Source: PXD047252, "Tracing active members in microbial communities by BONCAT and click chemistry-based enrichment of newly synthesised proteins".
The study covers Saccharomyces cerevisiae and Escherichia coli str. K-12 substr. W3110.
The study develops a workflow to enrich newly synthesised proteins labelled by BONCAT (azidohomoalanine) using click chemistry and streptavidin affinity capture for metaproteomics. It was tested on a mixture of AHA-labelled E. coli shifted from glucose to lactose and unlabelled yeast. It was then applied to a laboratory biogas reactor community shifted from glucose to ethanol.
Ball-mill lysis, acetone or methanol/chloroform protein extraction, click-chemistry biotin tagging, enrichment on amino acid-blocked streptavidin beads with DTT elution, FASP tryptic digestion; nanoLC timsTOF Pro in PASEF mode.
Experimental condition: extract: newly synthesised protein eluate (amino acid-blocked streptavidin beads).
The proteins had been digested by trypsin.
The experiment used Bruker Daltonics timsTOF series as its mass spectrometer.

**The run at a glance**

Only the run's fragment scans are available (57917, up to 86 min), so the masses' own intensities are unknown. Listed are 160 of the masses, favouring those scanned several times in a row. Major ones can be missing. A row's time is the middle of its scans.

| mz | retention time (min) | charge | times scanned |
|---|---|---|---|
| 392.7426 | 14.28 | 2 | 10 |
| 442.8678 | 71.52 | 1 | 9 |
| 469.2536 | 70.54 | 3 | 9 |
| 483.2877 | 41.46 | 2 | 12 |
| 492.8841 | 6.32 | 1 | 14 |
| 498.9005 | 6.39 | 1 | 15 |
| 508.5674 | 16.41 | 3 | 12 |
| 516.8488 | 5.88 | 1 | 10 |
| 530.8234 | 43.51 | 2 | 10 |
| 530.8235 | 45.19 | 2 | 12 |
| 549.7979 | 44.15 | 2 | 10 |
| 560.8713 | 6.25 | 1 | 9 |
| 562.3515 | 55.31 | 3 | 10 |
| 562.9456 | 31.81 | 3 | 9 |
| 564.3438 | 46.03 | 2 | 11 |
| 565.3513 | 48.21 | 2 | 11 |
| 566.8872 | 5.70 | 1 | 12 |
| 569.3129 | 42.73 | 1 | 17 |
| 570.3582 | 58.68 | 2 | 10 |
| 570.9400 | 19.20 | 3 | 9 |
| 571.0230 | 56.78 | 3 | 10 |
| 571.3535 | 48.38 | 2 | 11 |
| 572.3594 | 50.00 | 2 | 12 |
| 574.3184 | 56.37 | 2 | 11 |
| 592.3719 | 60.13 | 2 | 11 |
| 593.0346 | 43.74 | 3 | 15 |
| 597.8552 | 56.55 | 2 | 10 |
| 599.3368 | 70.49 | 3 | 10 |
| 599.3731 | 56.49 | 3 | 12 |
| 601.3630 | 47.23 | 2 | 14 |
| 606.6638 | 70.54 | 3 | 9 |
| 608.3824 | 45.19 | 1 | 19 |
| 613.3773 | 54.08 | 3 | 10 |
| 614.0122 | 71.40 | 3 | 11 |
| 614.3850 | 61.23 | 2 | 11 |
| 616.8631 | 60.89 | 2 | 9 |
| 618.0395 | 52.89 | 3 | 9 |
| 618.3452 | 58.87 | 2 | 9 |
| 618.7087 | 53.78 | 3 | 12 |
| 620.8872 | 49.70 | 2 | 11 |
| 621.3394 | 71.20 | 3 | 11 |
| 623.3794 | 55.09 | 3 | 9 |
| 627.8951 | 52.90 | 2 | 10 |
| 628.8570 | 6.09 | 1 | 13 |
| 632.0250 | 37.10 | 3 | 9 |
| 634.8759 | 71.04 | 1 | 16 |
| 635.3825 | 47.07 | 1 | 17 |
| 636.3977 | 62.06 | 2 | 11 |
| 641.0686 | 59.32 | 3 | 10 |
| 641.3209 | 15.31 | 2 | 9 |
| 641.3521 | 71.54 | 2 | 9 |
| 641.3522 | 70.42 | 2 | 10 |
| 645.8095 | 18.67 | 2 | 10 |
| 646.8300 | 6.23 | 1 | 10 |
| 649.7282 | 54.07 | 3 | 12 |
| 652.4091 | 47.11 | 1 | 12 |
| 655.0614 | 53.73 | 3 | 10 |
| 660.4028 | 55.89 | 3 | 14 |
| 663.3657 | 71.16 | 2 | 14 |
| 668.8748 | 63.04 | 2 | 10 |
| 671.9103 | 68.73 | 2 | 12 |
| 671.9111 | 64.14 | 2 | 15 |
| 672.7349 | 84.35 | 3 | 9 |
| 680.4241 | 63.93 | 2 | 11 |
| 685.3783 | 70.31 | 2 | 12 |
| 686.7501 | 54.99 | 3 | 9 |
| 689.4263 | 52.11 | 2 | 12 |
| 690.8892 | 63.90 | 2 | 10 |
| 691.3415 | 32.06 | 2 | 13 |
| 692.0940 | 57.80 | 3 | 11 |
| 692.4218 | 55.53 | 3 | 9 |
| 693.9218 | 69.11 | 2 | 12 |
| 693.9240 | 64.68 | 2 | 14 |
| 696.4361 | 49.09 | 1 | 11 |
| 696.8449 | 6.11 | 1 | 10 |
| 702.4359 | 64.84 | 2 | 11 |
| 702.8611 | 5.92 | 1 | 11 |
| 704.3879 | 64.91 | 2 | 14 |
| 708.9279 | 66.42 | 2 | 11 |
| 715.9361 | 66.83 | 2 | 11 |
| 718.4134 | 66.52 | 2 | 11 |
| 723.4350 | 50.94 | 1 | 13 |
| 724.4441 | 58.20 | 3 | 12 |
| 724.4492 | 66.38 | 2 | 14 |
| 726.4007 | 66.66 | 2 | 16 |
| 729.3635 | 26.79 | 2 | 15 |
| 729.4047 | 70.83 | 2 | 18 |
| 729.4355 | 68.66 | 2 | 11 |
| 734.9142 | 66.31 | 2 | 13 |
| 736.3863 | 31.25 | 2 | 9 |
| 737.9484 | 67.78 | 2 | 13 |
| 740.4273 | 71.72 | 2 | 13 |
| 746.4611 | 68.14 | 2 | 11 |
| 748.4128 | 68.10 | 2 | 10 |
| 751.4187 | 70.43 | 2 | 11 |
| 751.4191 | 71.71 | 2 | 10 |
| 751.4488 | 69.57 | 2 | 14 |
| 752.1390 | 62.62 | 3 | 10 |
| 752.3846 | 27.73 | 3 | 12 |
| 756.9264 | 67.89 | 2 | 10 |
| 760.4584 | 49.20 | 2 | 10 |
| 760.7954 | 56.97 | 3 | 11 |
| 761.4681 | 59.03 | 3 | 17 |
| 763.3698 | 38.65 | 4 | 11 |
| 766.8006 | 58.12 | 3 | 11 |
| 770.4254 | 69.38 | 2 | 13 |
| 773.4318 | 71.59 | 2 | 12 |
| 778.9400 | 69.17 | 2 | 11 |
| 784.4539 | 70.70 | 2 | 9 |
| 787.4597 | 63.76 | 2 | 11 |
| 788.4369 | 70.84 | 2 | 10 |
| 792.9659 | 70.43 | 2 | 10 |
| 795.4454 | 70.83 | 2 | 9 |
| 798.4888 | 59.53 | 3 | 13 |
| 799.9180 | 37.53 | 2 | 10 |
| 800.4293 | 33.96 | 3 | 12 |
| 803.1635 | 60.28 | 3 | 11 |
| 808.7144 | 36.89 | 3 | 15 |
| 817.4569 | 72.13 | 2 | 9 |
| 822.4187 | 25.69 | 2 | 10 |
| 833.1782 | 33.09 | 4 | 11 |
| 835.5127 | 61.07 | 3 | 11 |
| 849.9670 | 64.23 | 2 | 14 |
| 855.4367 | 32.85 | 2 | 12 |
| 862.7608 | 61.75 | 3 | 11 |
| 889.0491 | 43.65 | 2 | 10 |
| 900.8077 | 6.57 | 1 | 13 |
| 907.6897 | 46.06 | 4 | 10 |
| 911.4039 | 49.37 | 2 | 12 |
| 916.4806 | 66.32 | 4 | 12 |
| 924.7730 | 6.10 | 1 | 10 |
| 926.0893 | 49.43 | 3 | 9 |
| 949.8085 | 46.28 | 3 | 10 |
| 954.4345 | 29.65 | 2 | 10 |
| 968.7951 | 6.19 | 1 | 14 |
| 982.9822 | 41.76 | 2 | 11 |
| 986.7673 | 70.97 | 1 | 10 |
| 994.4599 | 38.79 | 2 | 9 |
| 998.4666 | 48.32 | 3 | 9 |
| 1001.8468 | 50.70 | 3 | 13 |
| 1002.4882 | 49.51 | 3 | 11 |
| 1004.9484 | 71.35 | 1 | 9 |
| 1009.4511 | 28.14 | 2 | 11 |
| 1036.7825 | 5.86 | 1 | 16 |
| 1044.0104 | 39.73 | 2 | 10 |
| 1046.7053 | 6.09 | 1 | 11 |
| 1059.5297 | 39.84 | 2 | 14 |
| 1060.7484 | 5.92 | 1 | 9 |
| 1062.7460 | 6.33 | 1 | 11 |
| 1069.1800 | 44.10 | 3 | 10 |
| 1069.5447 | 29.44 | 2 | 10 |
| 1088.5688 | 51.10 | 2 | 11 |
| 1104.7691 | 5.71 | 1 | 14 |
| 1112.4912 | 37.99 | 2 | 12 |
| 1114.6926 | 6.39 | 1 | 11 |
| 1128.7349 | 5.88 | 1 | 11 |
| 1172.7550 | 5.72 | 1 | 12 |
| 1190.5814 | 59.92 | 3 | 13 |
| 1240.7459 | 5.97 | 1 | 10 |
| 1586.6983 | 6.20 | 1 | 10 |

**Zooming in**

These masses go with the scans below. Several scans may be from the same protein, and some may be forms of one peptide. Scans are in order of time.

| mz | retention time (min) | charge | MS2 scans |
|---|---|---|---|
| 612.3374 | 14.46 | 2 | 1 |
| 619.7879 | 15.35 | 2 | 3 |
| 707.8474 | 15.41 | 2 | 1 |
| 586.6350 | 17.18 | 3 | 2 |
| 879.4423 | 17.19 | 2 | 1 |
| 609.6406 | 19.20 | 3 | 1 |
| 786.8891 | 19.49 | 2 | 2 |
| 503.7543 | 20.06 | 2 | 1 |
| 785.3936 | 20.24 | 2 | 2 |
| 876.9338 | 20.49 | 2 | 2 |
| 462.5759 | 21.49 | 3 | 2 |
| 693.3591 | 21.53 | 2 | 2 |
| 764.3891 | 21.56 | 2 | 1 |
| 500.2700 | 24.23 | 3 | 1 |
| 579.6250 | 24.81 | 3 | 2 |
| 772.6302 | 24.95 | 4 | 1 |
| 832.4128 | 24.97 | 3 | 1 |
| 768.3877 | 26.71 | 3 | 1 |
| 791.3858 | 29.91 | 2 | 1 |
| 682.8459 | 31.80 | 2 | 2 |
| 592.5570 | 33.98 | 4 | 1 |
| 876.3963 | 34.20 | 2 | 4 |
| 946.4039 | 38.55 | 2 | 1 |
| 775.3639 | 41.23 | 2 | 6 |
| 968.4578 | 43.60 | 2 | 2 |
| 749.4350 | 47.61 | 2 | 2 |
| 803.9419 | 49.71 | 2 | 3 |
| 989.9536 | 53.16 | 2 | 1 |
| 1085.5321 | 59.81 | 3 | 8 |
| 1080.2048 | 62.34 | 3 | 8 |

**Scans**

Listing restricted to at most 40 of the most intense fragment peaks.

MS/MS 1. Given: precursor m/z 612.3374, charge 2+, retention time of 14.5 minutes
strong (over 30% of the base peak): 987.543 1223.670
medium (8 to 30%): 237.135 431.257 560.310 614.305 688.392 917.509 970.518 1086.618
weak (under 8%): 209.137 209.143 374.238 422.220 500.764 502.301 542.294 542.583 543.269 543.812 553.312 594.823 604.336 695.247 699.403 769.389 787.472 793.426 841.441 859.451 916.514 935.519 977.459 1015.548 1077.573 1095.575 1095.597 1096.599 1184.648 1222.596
Peak annotations: y3+ +LNK = 374.238, y4+ +G = 431.257, y5+ +E = 560.310, y6+ +K = 688.392, y7+ +V = 787.472, y8+ +E = 916.514, y9+ +A = 987.543, y10+ +V = 1086.618, y10++ = 543.812, b2+ +HV = 237.135, b7+ = 793.426, b10+ +GLN = 1077.573, y5-H2O+ = 542.294, y5-NH3+ = 543.269, y9-NH3+ = 970.518, a2+ = 209.137, prec+ = 1223.670
Sequence: HVAEVKEGLNK [near certain]
From: Phospho-2-dehydro-3-deoxyheptonate aldolase, Phe-sensitive (aroG, P0AB92)

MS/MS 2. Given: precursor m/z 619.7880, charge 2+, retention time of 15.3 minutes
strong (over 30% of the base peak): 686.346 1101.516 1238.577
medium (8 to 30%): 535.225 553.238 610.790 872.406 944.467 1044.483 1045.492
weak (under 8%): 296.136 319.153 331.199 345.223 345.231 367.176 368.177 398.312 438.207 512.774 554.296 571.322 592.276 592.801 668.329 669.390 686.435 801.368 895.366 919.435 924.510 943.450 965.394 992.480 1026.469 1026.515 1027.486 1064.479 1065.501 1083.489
Peak annotations: y3+ +AVR = 345.223, y6+ +PED = 686.346, y7+ +D = 801.368, y8+ +A = 872.406, y9+ +A = 943.450, y10+ +T = 1044.483, y11+ +G = 1101.516, b3+ +HGT = 296.136, b4+ +A = 367.176, b5+ +A = 438.207, b6+ +D = 553.238, b10+ = 965.394, b11+ +V = 1064.479, y6-H2O+ = 668.329, y10-H2O+ = 1026.469, y10-NH3+ = 1027.486, y11-H2O+ = 1083.489, b6-H2O+ = 535.225, prec-H2O++ = 610.790, prec+ = 1238.577
Sequence: HGTAADPEDAVR [near certain]
From: Periplasmic beta-glucosidase (bglX, P33363)

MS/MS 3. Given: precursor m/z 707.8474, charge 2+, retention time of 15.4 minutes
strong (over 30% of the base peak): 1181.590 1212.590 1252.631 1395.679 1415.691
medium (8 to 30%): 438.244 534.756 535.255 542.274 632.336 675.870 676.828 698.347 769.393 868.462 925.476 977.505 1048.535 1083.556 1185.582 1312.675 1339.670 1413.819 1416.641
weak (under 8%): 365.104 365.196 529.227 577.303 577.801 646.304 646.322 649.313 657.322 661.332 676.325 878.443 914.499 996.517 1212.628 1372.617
Peak annotations: y6+ = 632.336, y7+ +H = 769.393, y8+ +V = 868.462, y9+ +Q = 996.517, y10+ +S = 1083.556, y10++ = 542.274, y11+ +E = 1212.590, y12++ +T = 657.322, b6+ = 646.304, b9++ +HRE = 534.756, b10+ +L = 1181.590, b11+ +A = 1252.631, b12+ +S = 1339.670, b5-H2O+ = 529.227, b12-H2O++ = 661.332, b9++ iso1 = 535.255
Sequence: TTESQVHRELASG [near certain]
From: Phospho-2-dehydro-3-deoxyheptonate aldolase, Phe-sensitive (aroG, P0AB92)

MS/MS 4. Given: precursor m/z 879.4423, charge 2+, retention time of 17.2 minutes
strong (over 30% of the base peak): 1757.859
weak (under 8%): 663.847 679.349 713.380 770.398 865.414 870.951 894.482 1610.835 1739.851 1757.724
Peak annotations: y8+ = 865.414, b6+ = 679.349, b12++ = 663.847, b13++ +V = 713.380, b14++ +N = 770.398, b15+ +A = 1610.835
Sequence: GKEQHVTIPAHQVNAE [very likely]
From: Glutamine synthetase (glnA, P0A9C7)

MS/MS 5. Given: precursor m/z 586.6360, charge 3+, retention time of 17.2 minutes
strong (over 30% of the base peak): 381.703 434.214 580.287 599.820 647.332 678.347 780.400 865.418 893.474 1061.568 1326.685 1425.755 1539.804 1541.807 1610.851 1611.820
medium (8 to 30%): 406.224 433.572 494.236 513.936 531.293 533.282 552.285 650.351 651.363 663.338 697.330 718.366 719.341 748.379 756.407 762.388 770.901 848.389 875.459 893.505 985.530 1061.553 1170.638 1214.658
Peak annotations: y6+ = 697.330, y8+ +PA = 865.418, b5+ = 580.287, b7+ +VT = 780.400, b8+ +I = 893.474, b10+ +PA = 1061.568, b10++ = 531.293, b11++ +H = 599.820, b12+ +Q = 1326.685, b13+ +V = 1425.755, b14+ +N = 1539.804, b15+ +A = 1610.851, y8-NH3+ = 848.389, y10-H2O+ = 1061.553, b7-H2O+ = 762.388, b7-H2O++ = 381.703, b8-H2O+ = 875.459, a5+ = 552.285, internal PAHQ = 434.214, internal EQHV = 494.236, internal PAHQV = 533.282
Sequence: GKEQHVTIPAHQVNAE [near certain]
From: Glutamine synthetase (glnA, P0A9C7)

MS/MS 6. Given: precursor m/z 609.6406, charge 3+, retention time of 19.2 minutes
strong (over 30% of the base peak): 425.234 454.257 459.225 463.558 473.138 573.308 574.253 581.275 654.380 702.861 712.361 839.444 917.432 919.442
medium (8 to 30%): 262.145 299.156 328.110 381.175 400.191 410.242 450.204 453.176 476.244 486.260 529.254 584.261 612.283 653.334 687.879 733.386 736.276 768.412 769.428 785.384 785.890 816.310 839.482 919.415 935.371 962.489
Peak annotations: y4+ = 454.257, y6+ +TV = 654.380, y7+ +N = 768.412, y8+ +A = 839.444, y15++ = 785.384, b5+ = 573.308, b8+ +TEN = 917.432, b8++ = 459.225, y14-H2O++ = 702.861, y15++ iso1 = 785.890
Sequence: EKFPATENAANTVAHAR [likely]
From: Phospho-2-dehydro-3-deoxyheptonate aldolase, Phe-sensitive (aroG, P0AB92), if the peptide is right

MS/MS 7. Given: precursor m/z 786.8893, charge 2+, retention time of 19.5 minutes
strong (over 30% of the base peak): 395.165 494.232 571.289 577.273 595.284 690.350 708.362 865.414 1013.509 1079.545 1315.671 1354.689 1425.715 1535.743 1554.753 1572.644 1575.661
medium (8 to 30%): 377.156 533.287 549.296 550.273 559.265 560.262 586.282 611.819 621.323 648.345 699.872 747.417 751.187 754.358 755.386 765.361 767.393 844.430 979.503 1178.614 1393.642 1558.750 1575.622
Against scan 4, the neutral mass is about 185.11 Da lighter. Recurring here: that scan's y8+. Shifted by that mass, divided by the ion's charge: that scan's b6+ to 494.232 (b4+ here), b12++ to 571.289 (b10++ here), b15+ to 1425.715 (b13+ here).
Peak annotations: y5+ = 560.262, y8+ +PAH = 865.414, y10+ +TI = 1079.545, y11+ +V = 1178.614, y12+ +H = 1315.671, b3+ +EQH = 395.165, b4+ +V = 494.232, b5+ +T = 595.284, b6+ +I = 708.362, b9+ +PAH = 1013.509, b10++ +Q = 571.289, b12+ +VN = 1354.689, b13+ +A = 1425.715, b3-H2O+ = 377.156, b5-H2O+ = 577.273, b6-H2O+ = 690.350, b11-H2O++ = 611.819
Sequence: EQHVTIPAHQVNAE [near certain]
From: Glutamine synthetase (glnA, P0A9C7)

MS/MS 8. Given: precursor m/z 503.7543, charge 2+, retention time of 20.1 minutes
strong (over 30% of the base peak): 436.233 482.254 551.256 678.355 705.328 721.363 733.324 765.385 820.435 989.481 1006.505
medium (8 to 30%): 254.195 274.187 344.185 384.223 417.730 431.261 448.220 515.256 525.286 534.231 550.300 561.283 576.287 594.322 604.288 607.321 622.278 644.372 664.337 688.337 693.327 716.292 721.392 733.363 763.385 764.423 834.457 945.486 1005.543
Peak annotations: y6+ = 664.337, y7+ +G = 721.363, b5+ = 515.256, prec+ = 1006.505
Sequence: REGATVVQM(+15.99) [long shot]
From: Periplasmic beta-glucosidase (bglX, P33363), if the peptide is right

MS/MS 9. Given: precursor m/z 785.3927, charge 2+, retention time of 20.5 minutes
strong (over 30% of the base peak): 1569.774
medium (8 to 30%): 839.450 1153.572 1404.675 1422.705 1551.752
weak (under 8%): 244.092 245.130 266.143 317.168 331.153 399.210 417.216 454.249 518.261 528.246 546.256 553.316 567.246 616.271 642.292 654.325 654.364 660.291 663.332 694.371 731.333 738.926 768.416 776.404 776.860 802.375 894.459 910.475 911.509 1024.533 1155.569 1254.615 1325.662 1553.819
Peak annotations: y4+ = 454.249, y5+ +V = 553.316, y6+ +T = 654.364, y7+ +N = 768.416, y8+ +A = 839.450, y9+ +A = 910.475, y10+ +N = 1024.533, y11+ +E = 1153.572, y12+ +T = 1254.615, y13+ +A = 1325.662, y13++ = 663.332, y14+ +P = 1422.705, b2+ +FP = 245.130, b4+ +AT = 417.216, b5+ +E = 546.256, b6+ +N = 660.291, b7+ +A = 731.333, b8+ +A = 802.375, y13-H2O++ = 654.325, y14-H2O+ = 1404.675, b4-H2O+ = 399.210, b5-H2O+ = 528.246, b6-H2O+ = 642.292, a5+ = 518.261, prec+ = 1569.774, internal EN = 244.092
Sequence: FPATENAANTVAHAR [near certain]
From: Phospho-2-dehydro-3-deoxyheptonate aldolase, Phe-sensitive (aroG, P0AB92)

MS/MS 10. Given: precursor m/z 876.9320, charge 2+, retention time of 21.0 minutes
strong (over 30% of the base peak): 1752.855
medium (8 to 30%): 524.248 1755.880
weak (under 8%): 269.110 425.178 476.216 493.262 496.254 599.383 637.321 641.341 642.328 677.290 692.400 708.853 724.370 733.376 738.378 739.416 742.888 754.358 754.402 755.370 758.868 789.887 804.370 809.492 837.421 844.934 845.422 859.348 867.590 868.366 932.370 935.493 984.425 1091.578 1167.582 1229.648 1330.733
Peak annotations: y6+ = 755.370, y12++ = 733.376, b4+ = 425.178, b5+ +V = 524.248, b6+ +L = 637.321, b7+ +T = 738.378, b13++ = 754.358, y12-H2O++ = 724.370, a5+ = 496.254, prec-CH4SO++ = 844.934, prec+ = 1752.855
Sequence: SAEHVLTM(+15.99)LNEHEVK [near certain]
From: Glutamine synthetase (glnA, P0A9C7)

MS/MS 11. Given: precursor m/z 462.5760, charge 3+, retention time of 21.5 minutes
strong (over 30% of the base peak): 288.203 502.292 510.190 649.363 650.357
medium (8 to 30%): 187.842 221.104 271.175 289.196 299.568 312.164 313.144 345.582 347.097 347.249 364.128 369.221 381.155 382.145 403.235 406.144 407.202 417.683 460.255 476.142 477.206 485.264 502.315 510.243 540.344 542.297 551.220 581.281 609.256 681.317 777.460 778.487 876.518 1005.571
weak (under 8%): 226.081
Peak annotations: y2+ +LR = 288.203, y3+ +D = 403.235, y4+ +V = 502.292, y5+ +F = 649.363, y6+ +K = 777.460, y7+ +V = 876.518, y8+ +E = 1005.571, b3+ +NEH = 381.155, b4+ +E = 510.190, b5+ +V = 609.256, y2-NH3+ = 271.175, y4-NH3+ = 485.264, b2-H2O+ = 226.081, b3-NH3+ = 364.128
Sequence: NEHEVKFVDLR [near certain]
From: Glutamine synthetase (glnA, P0A9C7)

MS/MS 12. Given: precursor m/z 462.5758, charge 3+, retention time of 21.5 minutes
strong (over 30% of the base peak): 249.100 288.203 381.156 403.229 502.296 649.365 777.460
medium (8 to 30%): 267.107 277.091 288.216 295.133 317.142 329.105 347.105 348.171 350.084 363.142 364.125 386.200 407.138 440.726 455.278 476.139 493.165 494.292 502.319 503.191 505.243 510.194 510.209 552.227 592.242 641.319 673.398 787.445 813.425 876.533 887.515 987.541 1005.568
The same precursor as scan 11 and at about the same time. Shared peaks include that scan's b4+, y2+, y3+, y4+, y5+, y6+, y7+ and y8+.
Peak annotations: y2+ +LR = 288.203, y3+ +D = 403.229, y4+ +V = 502.296, y5+ +F = 649.365, y6+ +K = 777.460, y7+ +V = 876.533, y8+ +E = 1005.568, b3+ +NEH = 381.156, b4+ +E = 510.194, y3-NH3+ = 386.200, b3-H2O+ = 363.142, b3-NH3+ = 364.125, b4-NH3+ = 493.165, b5-NH3+ = 592.242, internal EH-H2O = 249.100, internal EH = 267.107
Sequence: NEHEVKFVDLR [near certain]
From: Glutamine synthetase (glnA, P0A9C7)

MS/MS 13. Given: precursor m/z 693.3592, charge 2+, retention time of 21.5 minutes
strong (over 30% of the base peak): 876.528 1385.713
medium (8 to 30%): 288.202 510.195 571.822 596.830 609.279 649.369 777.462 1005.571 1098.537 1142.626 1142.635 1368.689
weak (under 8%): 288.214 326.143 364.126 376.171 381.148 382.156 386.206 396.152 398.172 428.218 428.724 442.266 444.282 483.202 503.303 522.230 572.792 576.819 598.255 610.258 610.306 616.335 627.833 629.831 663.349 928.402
The same neutral mass as scan 12, in a different charge state and at about the same time. Recurring here: scan 12's b3+, b4+, y2+, y5+, y6+, y7+ and y8+.
Peak annotations: y2+ +LR = 288.202, y5+ +FVD = 649.369, y6+ +K = 777.462, y7+ +V = 876.528, y8+ +E = 1005.571, y9+ +H = 1142.635, y9++ = 571.822, b3+ +NEH = 381.148, b4+ +E = 510.195, b9+ = 1098.537, y3-NH3+ = 386.206, y10-NH3++ = 627.833, b3-NH3+ = 364.126, prec+ = 1385.713, internal EHE = 396.152
Sequence: NEHEVKFVDLR [near certain]
From: Glutamine synthetase (glnA, P0A9C7)

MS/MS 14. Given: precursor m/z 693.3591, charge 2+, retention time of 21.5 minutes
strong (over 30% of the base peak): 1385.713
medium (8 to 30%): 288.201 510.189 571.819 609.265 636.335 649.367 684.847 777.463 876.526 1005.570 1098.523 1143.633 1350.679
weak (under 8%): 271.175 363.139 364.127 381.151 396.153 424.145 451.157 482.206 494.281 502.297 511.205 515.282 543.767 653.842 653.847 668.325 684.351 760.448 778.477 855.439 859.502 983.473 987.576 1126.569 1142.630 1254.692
Same precursor as scan 13 and at about the same time. Shared peaks include that scan's b9+, y2+, y5+, y6+, y7+, y8+, y9+ and y9++.
Peak annotations: y2+ +LR = 288.201, y4+ +VD = 502.297, y5+ +F = 649.367, y6+ +K = 777.463, y7+ +V = 876.526, y8+ +E = 1005.570, y9+ +H = 1142.630, y9++ = 571.819, y10++ +E = 636.335, b3+ +NEH = 381.151, b4+ +E = 510.189, b5+ +V = 609.265, b9+ = 1098.523, y2-NH3+ = 271.175, y6-NH3+ = 760.448, y7-NH3+ = 859.502, y8-H2O+ = 987.576, y8-H2O++ = 494.281, b3-H2O+ = 363.139, b3-NH3+ = 364.127, prec-H2O++ = 684.351, prec-NH3++ = 684.847, prec+ = 1385.713, internal EHE = 396.153
Sequence: NEHEVKFVDLR [near certain]
From: Glutamine synthetase (glnA, P0A9C7)

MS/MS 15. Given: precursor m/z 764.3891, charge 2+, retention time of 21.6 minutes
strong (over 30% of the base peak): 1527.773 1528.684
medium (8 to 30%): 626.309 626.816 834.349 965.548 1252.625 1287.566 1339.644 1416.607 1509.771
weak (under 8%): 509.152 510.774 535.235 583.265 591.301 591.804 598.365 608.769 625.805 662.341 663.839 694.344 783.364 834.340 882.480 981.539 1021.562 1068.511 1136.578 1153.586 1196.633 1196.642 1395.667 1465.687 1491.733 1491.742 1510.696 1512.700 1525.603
Against scan 3, this peptide measures about 113.08 Da heavier. Shared peaks include that scan's b11+ and b12+. Moved by the same mass, divided by the ion's charge: that scan's b9++ to 591.301 (b10++ here), y7+ to 882.480 (y8+ here), y8+ to 981.539 (y9+ here), y10+ to 1196.642 (y11+ here).
Peak annotations: y8+ = 882.480, y9+ +V = 981.539, y11+ +SQ = 1196.642, b7+ = 783.364, b9+ +RE = 1068.511, b10++ +L = 591.301, b11+ +A = 1252.625, b11++ = 626.816, b12+ +S = 1339.644, prec+ = 1527.773, b10++ iso1 = 591.804
Sequence: TTESQVHRELASGL [near certain]
From: Phospho-2-dehydro-3-deoxyheptonate aldolase, Phe-sensitive (aroG, P0AB92)

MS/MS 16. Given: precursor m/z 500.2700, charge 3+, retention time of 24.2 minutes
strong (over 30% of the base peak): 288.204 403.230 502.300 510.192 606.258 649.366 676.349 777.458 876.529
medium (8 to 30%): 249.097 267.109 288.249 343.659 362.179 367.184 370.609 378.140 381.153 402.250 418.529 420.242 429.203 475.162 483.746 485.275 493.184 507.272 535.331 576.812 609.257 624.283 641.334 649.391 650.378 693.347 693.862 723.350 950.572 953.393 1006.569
Compared with scan 11, the neutral mass is about 113.08 Da heavier. The peaks in common include scan 11's y2+, y3+, y4+, y5+, y6+ and y7+.
Peak annotations: y2+ +LR = 288.204, y3+ +D = 403.230, y4+ +V = 502.300, y5+ +F = 649.366, y6+ +K = 777.458, y7+ +V = 876.529, y4-NH3+ = 485.275, b5-NH3+ = 606.258, internal EH-H2O = 249.097, internal EH = 267.109, internal NEH = 381.153, internal NEHE = 510.192
Sequence: LNEHEVKFVDLR [near certain]
From: Glutamine synthetase (glnA, P0A9C7)

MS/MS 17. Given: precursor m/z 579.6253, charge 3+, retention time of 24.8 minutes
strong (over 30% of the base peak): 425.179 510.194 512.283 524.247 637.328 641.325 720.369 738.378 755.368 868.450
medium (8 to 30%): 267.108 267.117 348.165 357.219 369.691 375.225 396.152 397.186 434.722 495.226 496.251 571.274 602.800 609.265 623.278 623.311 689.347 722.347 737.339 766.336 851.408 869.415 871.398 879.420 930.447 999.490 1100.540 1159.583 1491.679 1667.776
Compared with scan 10, the neutral mass is about 16.00 Da lighter. Recurring here: scan 10's b4+, b5+, b6+, b7+ and y6+.
Peak annotations: y3+ +EVK = 375.225, y4+ +H = 512.283, y5+ +E = 641.325, y6+ +N = 755.368, y7+ +L = 868.450, y7++ = 434.722, y8+ +M = 999.490, y9+ +T = 1100.540, b4+ = 425.179, b5+ +V = 524.247, b6+ +L = 637.328, b7+ +T = 738.378, b7++ = 369.691, b8+ +M = 869.415, b13+ = 1491.679, y3-H2O+ = 357.219, y5-H2O+ = 623.311, b7-H2O+ = 720.369, b8-H2O+ = 851.408, b13-H2O++ = 737.339, a4+ = 397.186, a5+ = 496.251, internal EH = 267.108, internal EHE = 396.152, internal NEHE = 510.194
Sequence: SAEHVLTMLNEHEVK [near certain]
From: Glutamine synthetase (glnA, P0A9C7)

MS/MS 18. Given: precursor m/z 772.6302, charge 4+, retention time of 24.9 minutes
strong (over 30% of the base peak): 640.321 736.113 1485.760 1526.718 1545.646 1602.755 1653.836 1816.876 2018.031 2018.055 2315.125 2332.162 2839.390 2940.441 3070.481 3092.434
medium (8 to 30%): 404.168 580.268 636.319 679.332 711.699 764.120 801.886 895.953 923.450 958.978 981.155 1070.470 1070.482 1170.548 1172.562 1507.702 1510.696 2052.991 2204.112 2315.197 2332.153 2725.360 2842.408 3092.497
Peak annotations: y9+ = 1070.482, y14+ = 1602.755, y14++ = 801.886, y16+ +TI = 1816.876, y18+ +HV = 2052.991, y25+ = 2839.390, y26+ +T = 2940.441, b10+ = 1172.562, b11++ +V = 636.319, b13+ +TI = 1485.760, b15+ +PA = 1653.836, b16++ +H = 895.953, b17+++ +Q = 640.321, b18+ +V = 2018.055, b21+ +NAE = 2332.162, b26+++ = 981.155, b21-NH3+ = 2315.125
Sequence: FTDTKGKEQHVTIPAHQVNAEFFEEGK [very likely]
From: Glutamine synthetase (glnA, P0A9C7)

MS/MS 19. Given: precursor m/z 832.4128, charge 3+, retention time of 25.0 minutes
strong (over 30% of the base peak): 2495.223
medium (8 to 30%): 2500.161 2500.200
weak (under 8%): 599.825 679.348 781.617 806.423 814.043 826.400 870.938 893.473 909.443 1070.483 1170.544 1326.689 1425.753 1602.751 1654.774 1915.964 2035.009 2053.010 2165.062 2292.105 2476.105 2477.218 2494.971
Relative to scan 18, the neutral mass is about 592.28 Da lighter. Shared peaks include scan 18's y9+, y14+ and y18+. Shifted by that mass, divided by the ion's charge: that scan's b13+ to 893.473 (b8+ here), b16++ to 599.825 (b11++ here), b18+ to 1425.753 (b13+ here).
Peak annotations: y9+ = 1070.483, y14+ = 1602.751, y17+ +VTI = 1915.964, y18+ +H = 2053.010, b6+ = 679.348, b8+ +TI = 893.473, b11++ +PAH = 599.825, b12+ +Q = 1326.689, b13+ +V = 1425.753, b20+ = 2292.105, y18-H2O+ = 2035.009, prec-H2O+++ = 826.400, prec+ = 2495.223
Sequence: GKEQHVTIPAHQVNAEFFEEGK [very likely]
From: Glutamine synthetase (glnA, P0A9C7)

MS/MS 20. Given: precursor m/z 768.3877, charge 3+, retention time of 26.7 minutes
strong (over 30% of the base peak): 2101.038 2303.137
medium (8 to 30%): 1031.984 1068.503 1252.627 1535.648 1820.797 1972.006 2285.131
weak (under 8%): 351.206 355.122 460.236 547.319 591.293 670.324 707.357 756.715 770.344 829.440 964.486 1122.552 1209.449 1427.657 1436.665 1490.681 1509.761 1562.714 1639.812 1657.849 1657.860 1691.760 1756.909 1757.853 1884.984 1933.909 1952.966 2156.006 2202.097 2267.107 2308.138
Against scan 15, this peptide measures about 775.38 Da heavier. Recurring here: that scan's b9+, b10++ and b11+. Shifted by that mass: that scan's y8+ to 1657.849 (y15+ here), y9+ to 1756.909 (y16+ here), y11+ to 1972.006 (y18+ here).
Peak annotations: y3+ +GFK = 351.206, y5+ +PV = 547.319, y6+ +C(+57.02) = 707.357, y9+ +GLS = 964.486, y11+ +AS = 1122.552, y15+ = 1657.849, y15++ = 829.440, y16+ +V = 1756.909, y17+ +Q = 1884.984, y18+ +S = 1972.006, y19+ +E = 2101.038, y20+ +T = 2202.097, b9+ = 1068.503, b10++ +L = 591.293, b11+ +A = 1252.627, b12++ +S = 670.324, b14+ +GL = 1509.761, b18+ = 1952.966, y15-H2O+ = 1639.812, prec+ = 2303.137
Sequence: TTESQVHRELASGLSC(+57.02)PVGFK [near certain]
From: Phospho-2-dehydro-3-deoxyheptonate aldolase, Phe-sensitive (aroG, P0AB92)

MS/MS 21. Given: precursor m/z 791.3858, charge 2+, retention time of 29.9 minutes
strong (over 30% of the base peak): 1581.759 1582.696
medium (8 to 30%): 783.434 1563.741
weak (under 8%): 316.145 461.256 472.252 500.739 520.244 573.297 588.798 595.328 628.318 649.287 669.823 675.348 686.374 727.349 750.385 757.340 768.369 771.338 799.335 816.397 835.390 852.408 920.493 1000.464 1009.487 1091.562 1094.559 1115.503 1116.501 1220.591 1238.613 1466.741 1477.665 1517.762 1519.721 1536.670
Peak annotations: y4+ = 472.252, y5+ +T = 573.297, y6+ +L = 686.374, y7+ +P = 783.434, y8+ +H = 920.493, y10+ +GN = 1091.562, y11+ +F = 1238.613, y13+ +DL = 1466.741, b7+ = 799.335, b9+ +PL = 1009.487, a3+ = 316.145, a7+ = 771.338, prec+ = 1581.759
Sequence: DDLFGNHPLTPEAR [near certain]
From: Periplasmic beta-glucosidase (bglX, P33363)

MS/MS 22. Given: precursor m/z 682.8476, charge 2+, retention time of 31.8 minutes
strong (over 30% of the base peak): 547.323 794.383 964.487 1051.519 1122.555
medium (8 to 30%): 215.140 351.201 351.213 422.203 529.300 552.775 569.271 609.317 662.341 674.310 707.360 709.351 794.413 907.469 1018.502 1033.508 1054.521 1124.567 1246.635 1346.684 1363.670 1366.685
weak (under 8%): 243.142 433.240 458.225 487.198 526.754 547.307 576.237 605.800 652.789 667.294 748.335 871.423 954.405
Against scan 20, the neutral mass is about 938.46 Da lighter. Shared peaks include scan 20's y3+, y5+, y9+ and y11+.
Peak annotations: y3+ +GFK = 351.201, y5+ +PV = 547.323, y7+ +SC(+57.02) = 794.383, y8+ +L = 907.469, y9+ +G = 964.487, y10+ +S = 1051.519, y11+ +A = 1122.555, b5+ = 458.225, y4-NH3+ = 433.240, y10-H2O+ = 1033.508, y11-H2O++ = 552.775, y12-H2O++ = 609.317, a2+ = 215.140
Sequence: ELASGLSC(+57.02)PVGFK [near certain]
From: Phospho-2-dehydro-3-deoxyheptonate aldolase, Phe-sensitive (aroG, P0AB92)

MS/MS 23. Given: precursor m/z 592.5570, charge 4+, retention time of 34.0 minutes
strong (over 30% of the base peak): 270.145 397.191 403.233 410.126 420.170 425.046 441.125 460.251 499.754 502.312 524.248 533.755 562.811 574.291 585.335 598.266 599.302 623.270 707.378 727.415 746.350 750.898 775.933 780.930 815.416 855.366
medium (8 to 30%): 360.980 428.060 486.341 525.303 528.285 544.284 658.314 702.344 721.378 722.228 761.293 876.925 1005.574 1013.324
Peak annotations: y3+ +DLR = 403.233, y8+ = 1005.574, b5+ = 524.248, b13++ = 746.350, y9-H2O++ = 562.811
Sequence: SAEHVLTMLNEHEVKFVDLR [very likely]
From: Glutamine synthetase (glnA, P0A9C7)

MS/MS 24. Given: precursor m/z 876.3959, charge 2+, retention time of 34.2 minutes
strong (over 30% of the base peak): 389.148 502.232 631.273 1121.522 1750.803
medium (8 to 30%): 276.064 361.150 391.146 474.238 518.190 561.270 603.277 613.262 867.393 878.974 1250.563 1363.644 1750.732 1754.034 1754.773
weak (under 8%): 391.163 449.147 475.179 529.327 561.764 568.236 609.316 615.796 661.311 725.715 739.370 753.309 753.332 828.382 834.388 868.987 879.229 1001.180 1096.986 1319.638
Peak annotations: y4+ = 568.236, y6+ +QG = 753.309, y10+ = 1121.522, y10++ = 561.270, y11+ +E = 1250.563, y12+ +L = 1363.644, b2+ +C(+57.02)D = 276.064, b3+ +I = 389.148, b4+ +L = 502.232, b5+ +E = 631.273, b5-H2O+ = 613.262, a3+ = 361.150, a4+ = 474.238, a5+ = 603.277, prec-H2O++ = 867.393
Sequence: C(+57.02)DILEPGTLQGYDRD [very likely]
From: Glutamine synthetase (glnA, P0A9C7)

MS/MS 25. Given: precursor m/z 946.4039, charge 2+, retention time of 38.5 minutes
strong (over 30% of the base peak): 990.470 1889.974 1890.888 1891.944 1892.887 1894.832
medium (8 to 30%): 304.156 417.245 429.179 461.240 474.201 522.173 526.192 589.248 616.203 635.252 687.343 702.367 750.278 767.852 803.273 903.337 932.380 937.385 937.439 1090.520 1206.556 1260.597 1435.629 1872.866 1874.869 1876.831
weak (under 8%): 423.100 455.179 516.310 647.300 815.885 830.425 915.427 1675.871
Peak annotations: y5+ = 461.240, y7+ +QI = 702.367, y8+ +Q = 830.425, y9+ +C(+57.02) = 990.470, y13+ = 1435.629, y14++ +V = 767.852, b7+ = 803.273, prec-H2O++ = 937.385
Sequence: (-17.03)-QMDVC(+57.02)ADVC(+57.02)QQIAGGEK [very likely]
From: Phospho-2-dehydro-3-deoxyheptonate aldolase, Phe-sensitive (aroG, P0AB92)

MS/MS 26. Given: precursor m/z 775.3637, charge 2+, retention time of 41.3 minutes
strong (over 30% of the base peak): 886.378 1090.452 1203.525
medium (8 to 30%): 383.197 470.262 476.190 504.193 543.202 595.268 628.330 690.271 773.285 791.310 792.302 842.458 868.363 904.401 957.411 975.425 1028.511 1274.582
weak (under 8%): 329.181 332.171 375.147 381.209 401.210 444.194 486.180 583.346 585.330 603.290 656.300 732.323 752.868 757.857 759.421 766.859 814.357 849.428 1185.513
Peak annotations: nothing assigned
Sequence: no confident match

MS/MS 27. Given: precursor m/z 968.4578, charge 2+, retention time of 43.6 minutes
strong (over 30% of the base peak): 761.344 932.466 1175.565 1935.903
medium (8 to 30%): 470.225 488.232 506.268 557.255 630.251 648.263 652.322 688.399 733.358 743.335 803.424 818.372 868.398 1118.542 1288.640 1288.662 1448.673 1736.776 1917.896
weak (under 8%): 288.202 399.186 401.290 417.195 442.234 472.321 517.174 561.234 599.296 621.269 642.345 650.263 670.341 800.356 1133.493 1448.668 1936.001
Peak annotations: y2+ +LR = 288.202, y3+ +L = 401.290, y4+ +A = 472.321, y6+ +TD = 688.399, y7+ +D = 803.424, y8+ +E = 932.466, y9+ +W = 1118.542, y10+ +G = 1175.565, y11+ +I = 1288.662, y12+ +C(+57.02) = 1448.673, y15++ +TDA = 868.398, b4+ = 417.195, b5+ +A = 488.232, b6+ +C(+57.02) = 648.263, b7+ +I = 761.344, b8+ +G = 818.372, b10+ +WE = 1133.493, b4-H2O+ = 399.186, b5-H2O+ = 470.225, b6-H2O+ = 630.251, b7-H2O+ = 743.335, b8-H2O+ = 800.356, prec+ = 1935.903
Sequence: SITDAC(+57.02)IGWEDTDALLR [near certain]
From: Phospho-2-dehydro-3-deoxyheptonate aldolase, Phe-sensitive (aroG, P0AB92)

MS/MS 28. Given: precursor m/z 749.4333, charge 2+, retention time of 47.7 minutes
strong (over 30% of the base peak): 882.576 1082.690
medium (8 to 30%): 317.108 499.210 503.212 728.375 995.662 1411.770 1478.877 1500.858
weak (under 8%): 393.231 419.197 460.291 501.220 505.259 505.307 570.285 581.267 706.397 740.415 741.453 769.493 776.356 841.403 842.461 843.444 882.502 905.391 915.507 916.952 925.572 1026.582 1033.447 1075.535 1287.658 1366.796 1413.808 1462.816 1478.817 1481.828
Peak annotations: y4+ = 460.291, y8+ = 882.576, y9+ +L = 995.662, y10+ +S = 1082.690, b3+ +SND = 317.108, b5+ +VS = 503.212
Sequence: SNDVSLPILVLTAR [very likely]
From: Transcriptional regulatory protein PhoP (phoP, Q8X738)

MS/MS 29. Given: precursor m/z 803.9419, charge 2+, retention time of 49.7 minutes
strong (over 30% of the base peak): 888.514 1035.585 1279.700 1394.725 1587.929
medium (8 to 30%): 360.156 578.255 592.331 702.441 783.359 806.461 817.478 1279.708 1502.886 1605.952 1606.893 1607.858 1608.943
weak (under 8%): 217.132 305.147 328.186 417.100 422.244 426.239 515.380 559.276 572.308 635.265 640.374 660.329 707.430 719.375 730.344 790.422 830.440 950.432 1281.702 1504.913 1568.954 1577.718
Peak annotations: y7+ = 817.478, y8+ +A = 888.514, y9+ +F = 1035.585, y11+ +PF = 1279.708, y12+ +D = 1394.725, b3+ +VID = 328.186, b5+ +PF = 572.308, b6+ +F = 719.375, b7+ +A = 790.422, prec+ = 1606.893, internal DPF = 360.156
Sequence: VIDPFFADSTLIIR [very likely]
From: Glutamine synthetase (glnA, P0A9C7)

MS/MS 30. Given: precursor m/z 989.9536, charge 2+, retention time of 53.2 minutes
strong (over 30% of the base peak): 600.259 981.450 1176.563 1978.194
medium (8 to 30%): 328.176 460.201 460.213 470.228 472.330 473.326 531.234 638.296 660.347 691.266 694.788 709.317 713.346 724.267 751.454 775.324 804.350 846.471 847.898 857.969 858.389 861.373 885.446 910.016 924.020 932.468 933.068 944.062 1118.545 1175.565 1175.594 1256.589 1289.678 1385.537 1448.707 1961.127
Peak annotations: y4+ = 472.330, y8+ = 932.468, y9+ +W = 1118.545, y10+ +G = 1175.565, b4+ = 460.201, b5+ +A = 531.234, b6+ +C(+57.02) = 691.266, b7+ +I = 804.350, b8+ +G = 861.373, prec-NH3++ = 981.450, y10+ iso1 = 1176.563
Sequence: (+43.01)-SITDAC(+57.02)IGWEDTDALLR [toss-up]
From: Phospho-2-dehydro-3-deoxyheptonate aldolase, Phe-sensitive (aroG, P0AB92), if the peptide is right

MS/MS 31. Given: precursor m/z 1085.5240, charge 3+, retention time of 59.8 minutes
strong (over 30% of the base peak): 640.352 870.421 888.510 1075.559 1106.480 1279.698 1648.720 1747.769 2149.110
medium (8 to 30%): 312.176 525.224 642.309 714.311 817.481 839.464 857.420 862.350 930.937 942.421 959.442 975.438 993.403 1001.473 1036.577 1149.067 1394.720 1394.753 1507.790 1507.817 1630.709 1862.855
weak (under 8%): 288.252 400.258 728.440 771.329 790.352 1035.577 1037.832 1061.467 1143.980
Compared with scan 29, the neutral mass is about 1647.68 Da heavier. Recurring here: scan 29's y7+, y8+, y9+, y11+ and y12+.
Peak annotations: y7+ = 817.481, y8+ +A = 888.510, y9+ +F = 1035.577, y11+ +PF = 1279.698, y11++ = 640.352, y12+ +D = 1394.720, y13+ +I = 1507.817, y15++ +AV = 839.464, y20+ = 2149.110, b8+ = 862.350, b9+ +L = 975.438, b10+ +M = 1106.480, b16+ = 1648.720, b17+ +V = 1747.769, b16-H2O+ = 1630.709
Sequence: GINESDM(+15.99)VLMPDASTAVIDPFFADSTLIIR [very likely]; alternatively GINESDMVLM(+15.99)PDASTAVIDPFFADSTLIIR [long shot]
From: Glutamine synthetase (glnA, P0A9C7)

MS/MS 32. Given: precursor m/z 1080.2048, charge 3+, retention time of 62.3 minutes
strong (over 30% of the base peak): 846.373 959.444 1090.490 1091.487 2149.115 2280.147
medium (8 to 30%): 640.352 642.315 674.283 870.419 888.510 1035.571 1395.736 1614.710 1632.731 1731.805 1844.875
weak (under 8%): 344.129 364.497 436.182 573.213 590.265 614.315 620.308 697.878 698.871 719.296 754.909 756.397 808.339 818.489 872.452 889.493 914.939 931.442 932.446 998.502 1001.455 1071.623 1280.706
Compared with scan 31, the neutral mass is about 15.96 Da lighter. The peaks in common include that scan's y8+, y9+, y11++ and y20+. Shifted by that mass: that scan's b8+ to 846.373, b16+ to 1632.731, b17+ to 1731.805.
Peak annotations: y8+ = 888.510, y9+ +F = 1035.571, y11++ +PF = 640.352, y12++ +D = 697.878, y20+ = 2149.115, y21+ +M = 2280.147, b8+ = 846.373, b9+ +L = 959.444, b10+ +M = 1090.490, b16+ = 1632.731, b17+ +V = 1731.805, b18+ +I = 1844.875, b16-H2O+ = 1614.710, internal MPD = 344.129, b10+ iso1 = 1091.487
Sequence: GINESDMVLMPDASTAVIDPFFADSTLIIR [very likely]
From: Glutamine synthetase (glnA, P0A9C7)

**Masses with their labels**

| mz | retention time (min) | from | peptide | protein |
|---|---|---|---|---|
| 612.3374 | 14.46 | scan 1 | HVAEVKEGLNK | aroG |
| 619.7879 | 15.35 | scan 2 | HGTAADPEDAVR | bglX |
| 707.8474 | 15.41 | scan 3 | TTESQVHRELASG | aroG |
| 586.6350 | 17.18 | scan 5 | GKEQHVTIPAHQVNAE | glnA |
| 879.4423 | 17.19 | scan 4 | GKEQHVTIPAHQVNAE | glnA |
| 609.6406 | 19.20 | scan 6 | EKFPATENAANTVAHAR (uncertain) | aroG, if the peptide is right |
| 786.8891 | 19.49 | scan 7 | EQHVTIPAHQVNAE | glnA |
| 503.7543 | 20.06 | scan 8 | REGATVVQM(+15.99) (only a guess) | bglX, if the peptide is right |
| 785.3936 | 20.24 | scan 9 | FPATENAANTVAHAR | aroG |
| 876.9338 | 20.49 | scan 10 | SAEHVLTM(+15.99)LNEHEVK | glnA |
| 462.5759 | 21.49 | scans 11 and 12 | NEHEVKFVDLR | glnA |
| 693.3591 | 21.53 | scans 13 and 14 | NEHEVKFVDLR | glnA |
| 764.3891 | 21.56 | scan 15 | TTESQVHRELASGL | aroG |
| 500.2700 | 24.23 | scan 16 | LNEHEVKFVDLR | glnA |
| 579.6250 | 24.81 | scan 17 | SAEHVLTMLNEHEVK | glnA |
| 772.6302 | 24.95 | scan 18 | FTDTKGKEQHVTIPAHQVNAEFFEEGK | glnA |
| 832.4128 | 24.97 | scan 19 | GKEQHVTIPAHQVNAEFFEEGK | glnA |
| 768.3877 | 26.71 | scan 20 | TTESQVHRELASGLSC(+57.02)PVGFK | aroG |
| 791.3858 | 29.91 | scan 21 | DDLFGNHPLTPEAR | bglX |
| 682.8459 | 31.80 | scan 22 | ELASGLSC(+57.02)PVGFK | aroG |
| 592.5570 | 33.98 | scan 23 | SAEHVLTMLNEHEVKFVDLR | glnA |
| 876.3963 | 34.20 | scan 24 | C(+57.02)DILEPGTLQGYDRD | glnA |
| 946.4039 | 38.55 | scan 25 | (-17.03)-QMDVC(+57.02)ADVC(+57.02)QQIAGGEK | aroG |
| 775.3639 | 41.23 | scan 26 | not assigned | - |
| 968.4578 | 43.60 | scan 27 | SITDAC(+57.02)IGWEDTDALLR | aroG |
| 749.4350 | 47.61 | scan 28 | SNDVSLPILVLTAR | phoP |
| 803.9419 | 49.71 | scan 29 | VIDPFFADSTLIIR | glnA |
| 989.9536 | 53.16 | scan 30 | (+43.01)-SITDAC(+57.02)IGWEDTDALLR (only a guess) | aroG, if the peptide is right |
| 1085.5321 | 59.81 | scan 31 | GINESDM(+15.99)VLMPDASTAVIDPFFADSTLIIR (site uncertain) | glnA |
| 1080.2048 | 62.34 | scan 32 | GINESDMVLMPDASTAVIDPFFADSTLIIR | glnA |

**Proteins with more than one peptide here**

- Scans 1, 3, 9, 15, 20, 22, 25 and 27: 8 peptides of Phospho-2-dehydro-3-deoxyheptonate aldolase, Phe-sensitive (aroG, P0AB92). These scans cover residues 26-40, 166-186, 245-255, 278-294 and 323-339 of its 350 residues. Scans 6 and 30 may belong here too.
- Scans 2 and 21: 2 peptides of Periplasmic beta-glucosidase (bglX, P33363). These scans cover residues 21-34 and 297-308 of its 765 residues. Scan 8 may belong here too.
- Scans 4, 5, 7, 10, 11, 12, 13, 14, 16, 17, 18, 19, 23, 24, 29, 31 and 32: 11 peptides of Glutamine synthetase (glnA, P0A9C7). These scans cover residues 2-48 and 60-104 of its 469 residues.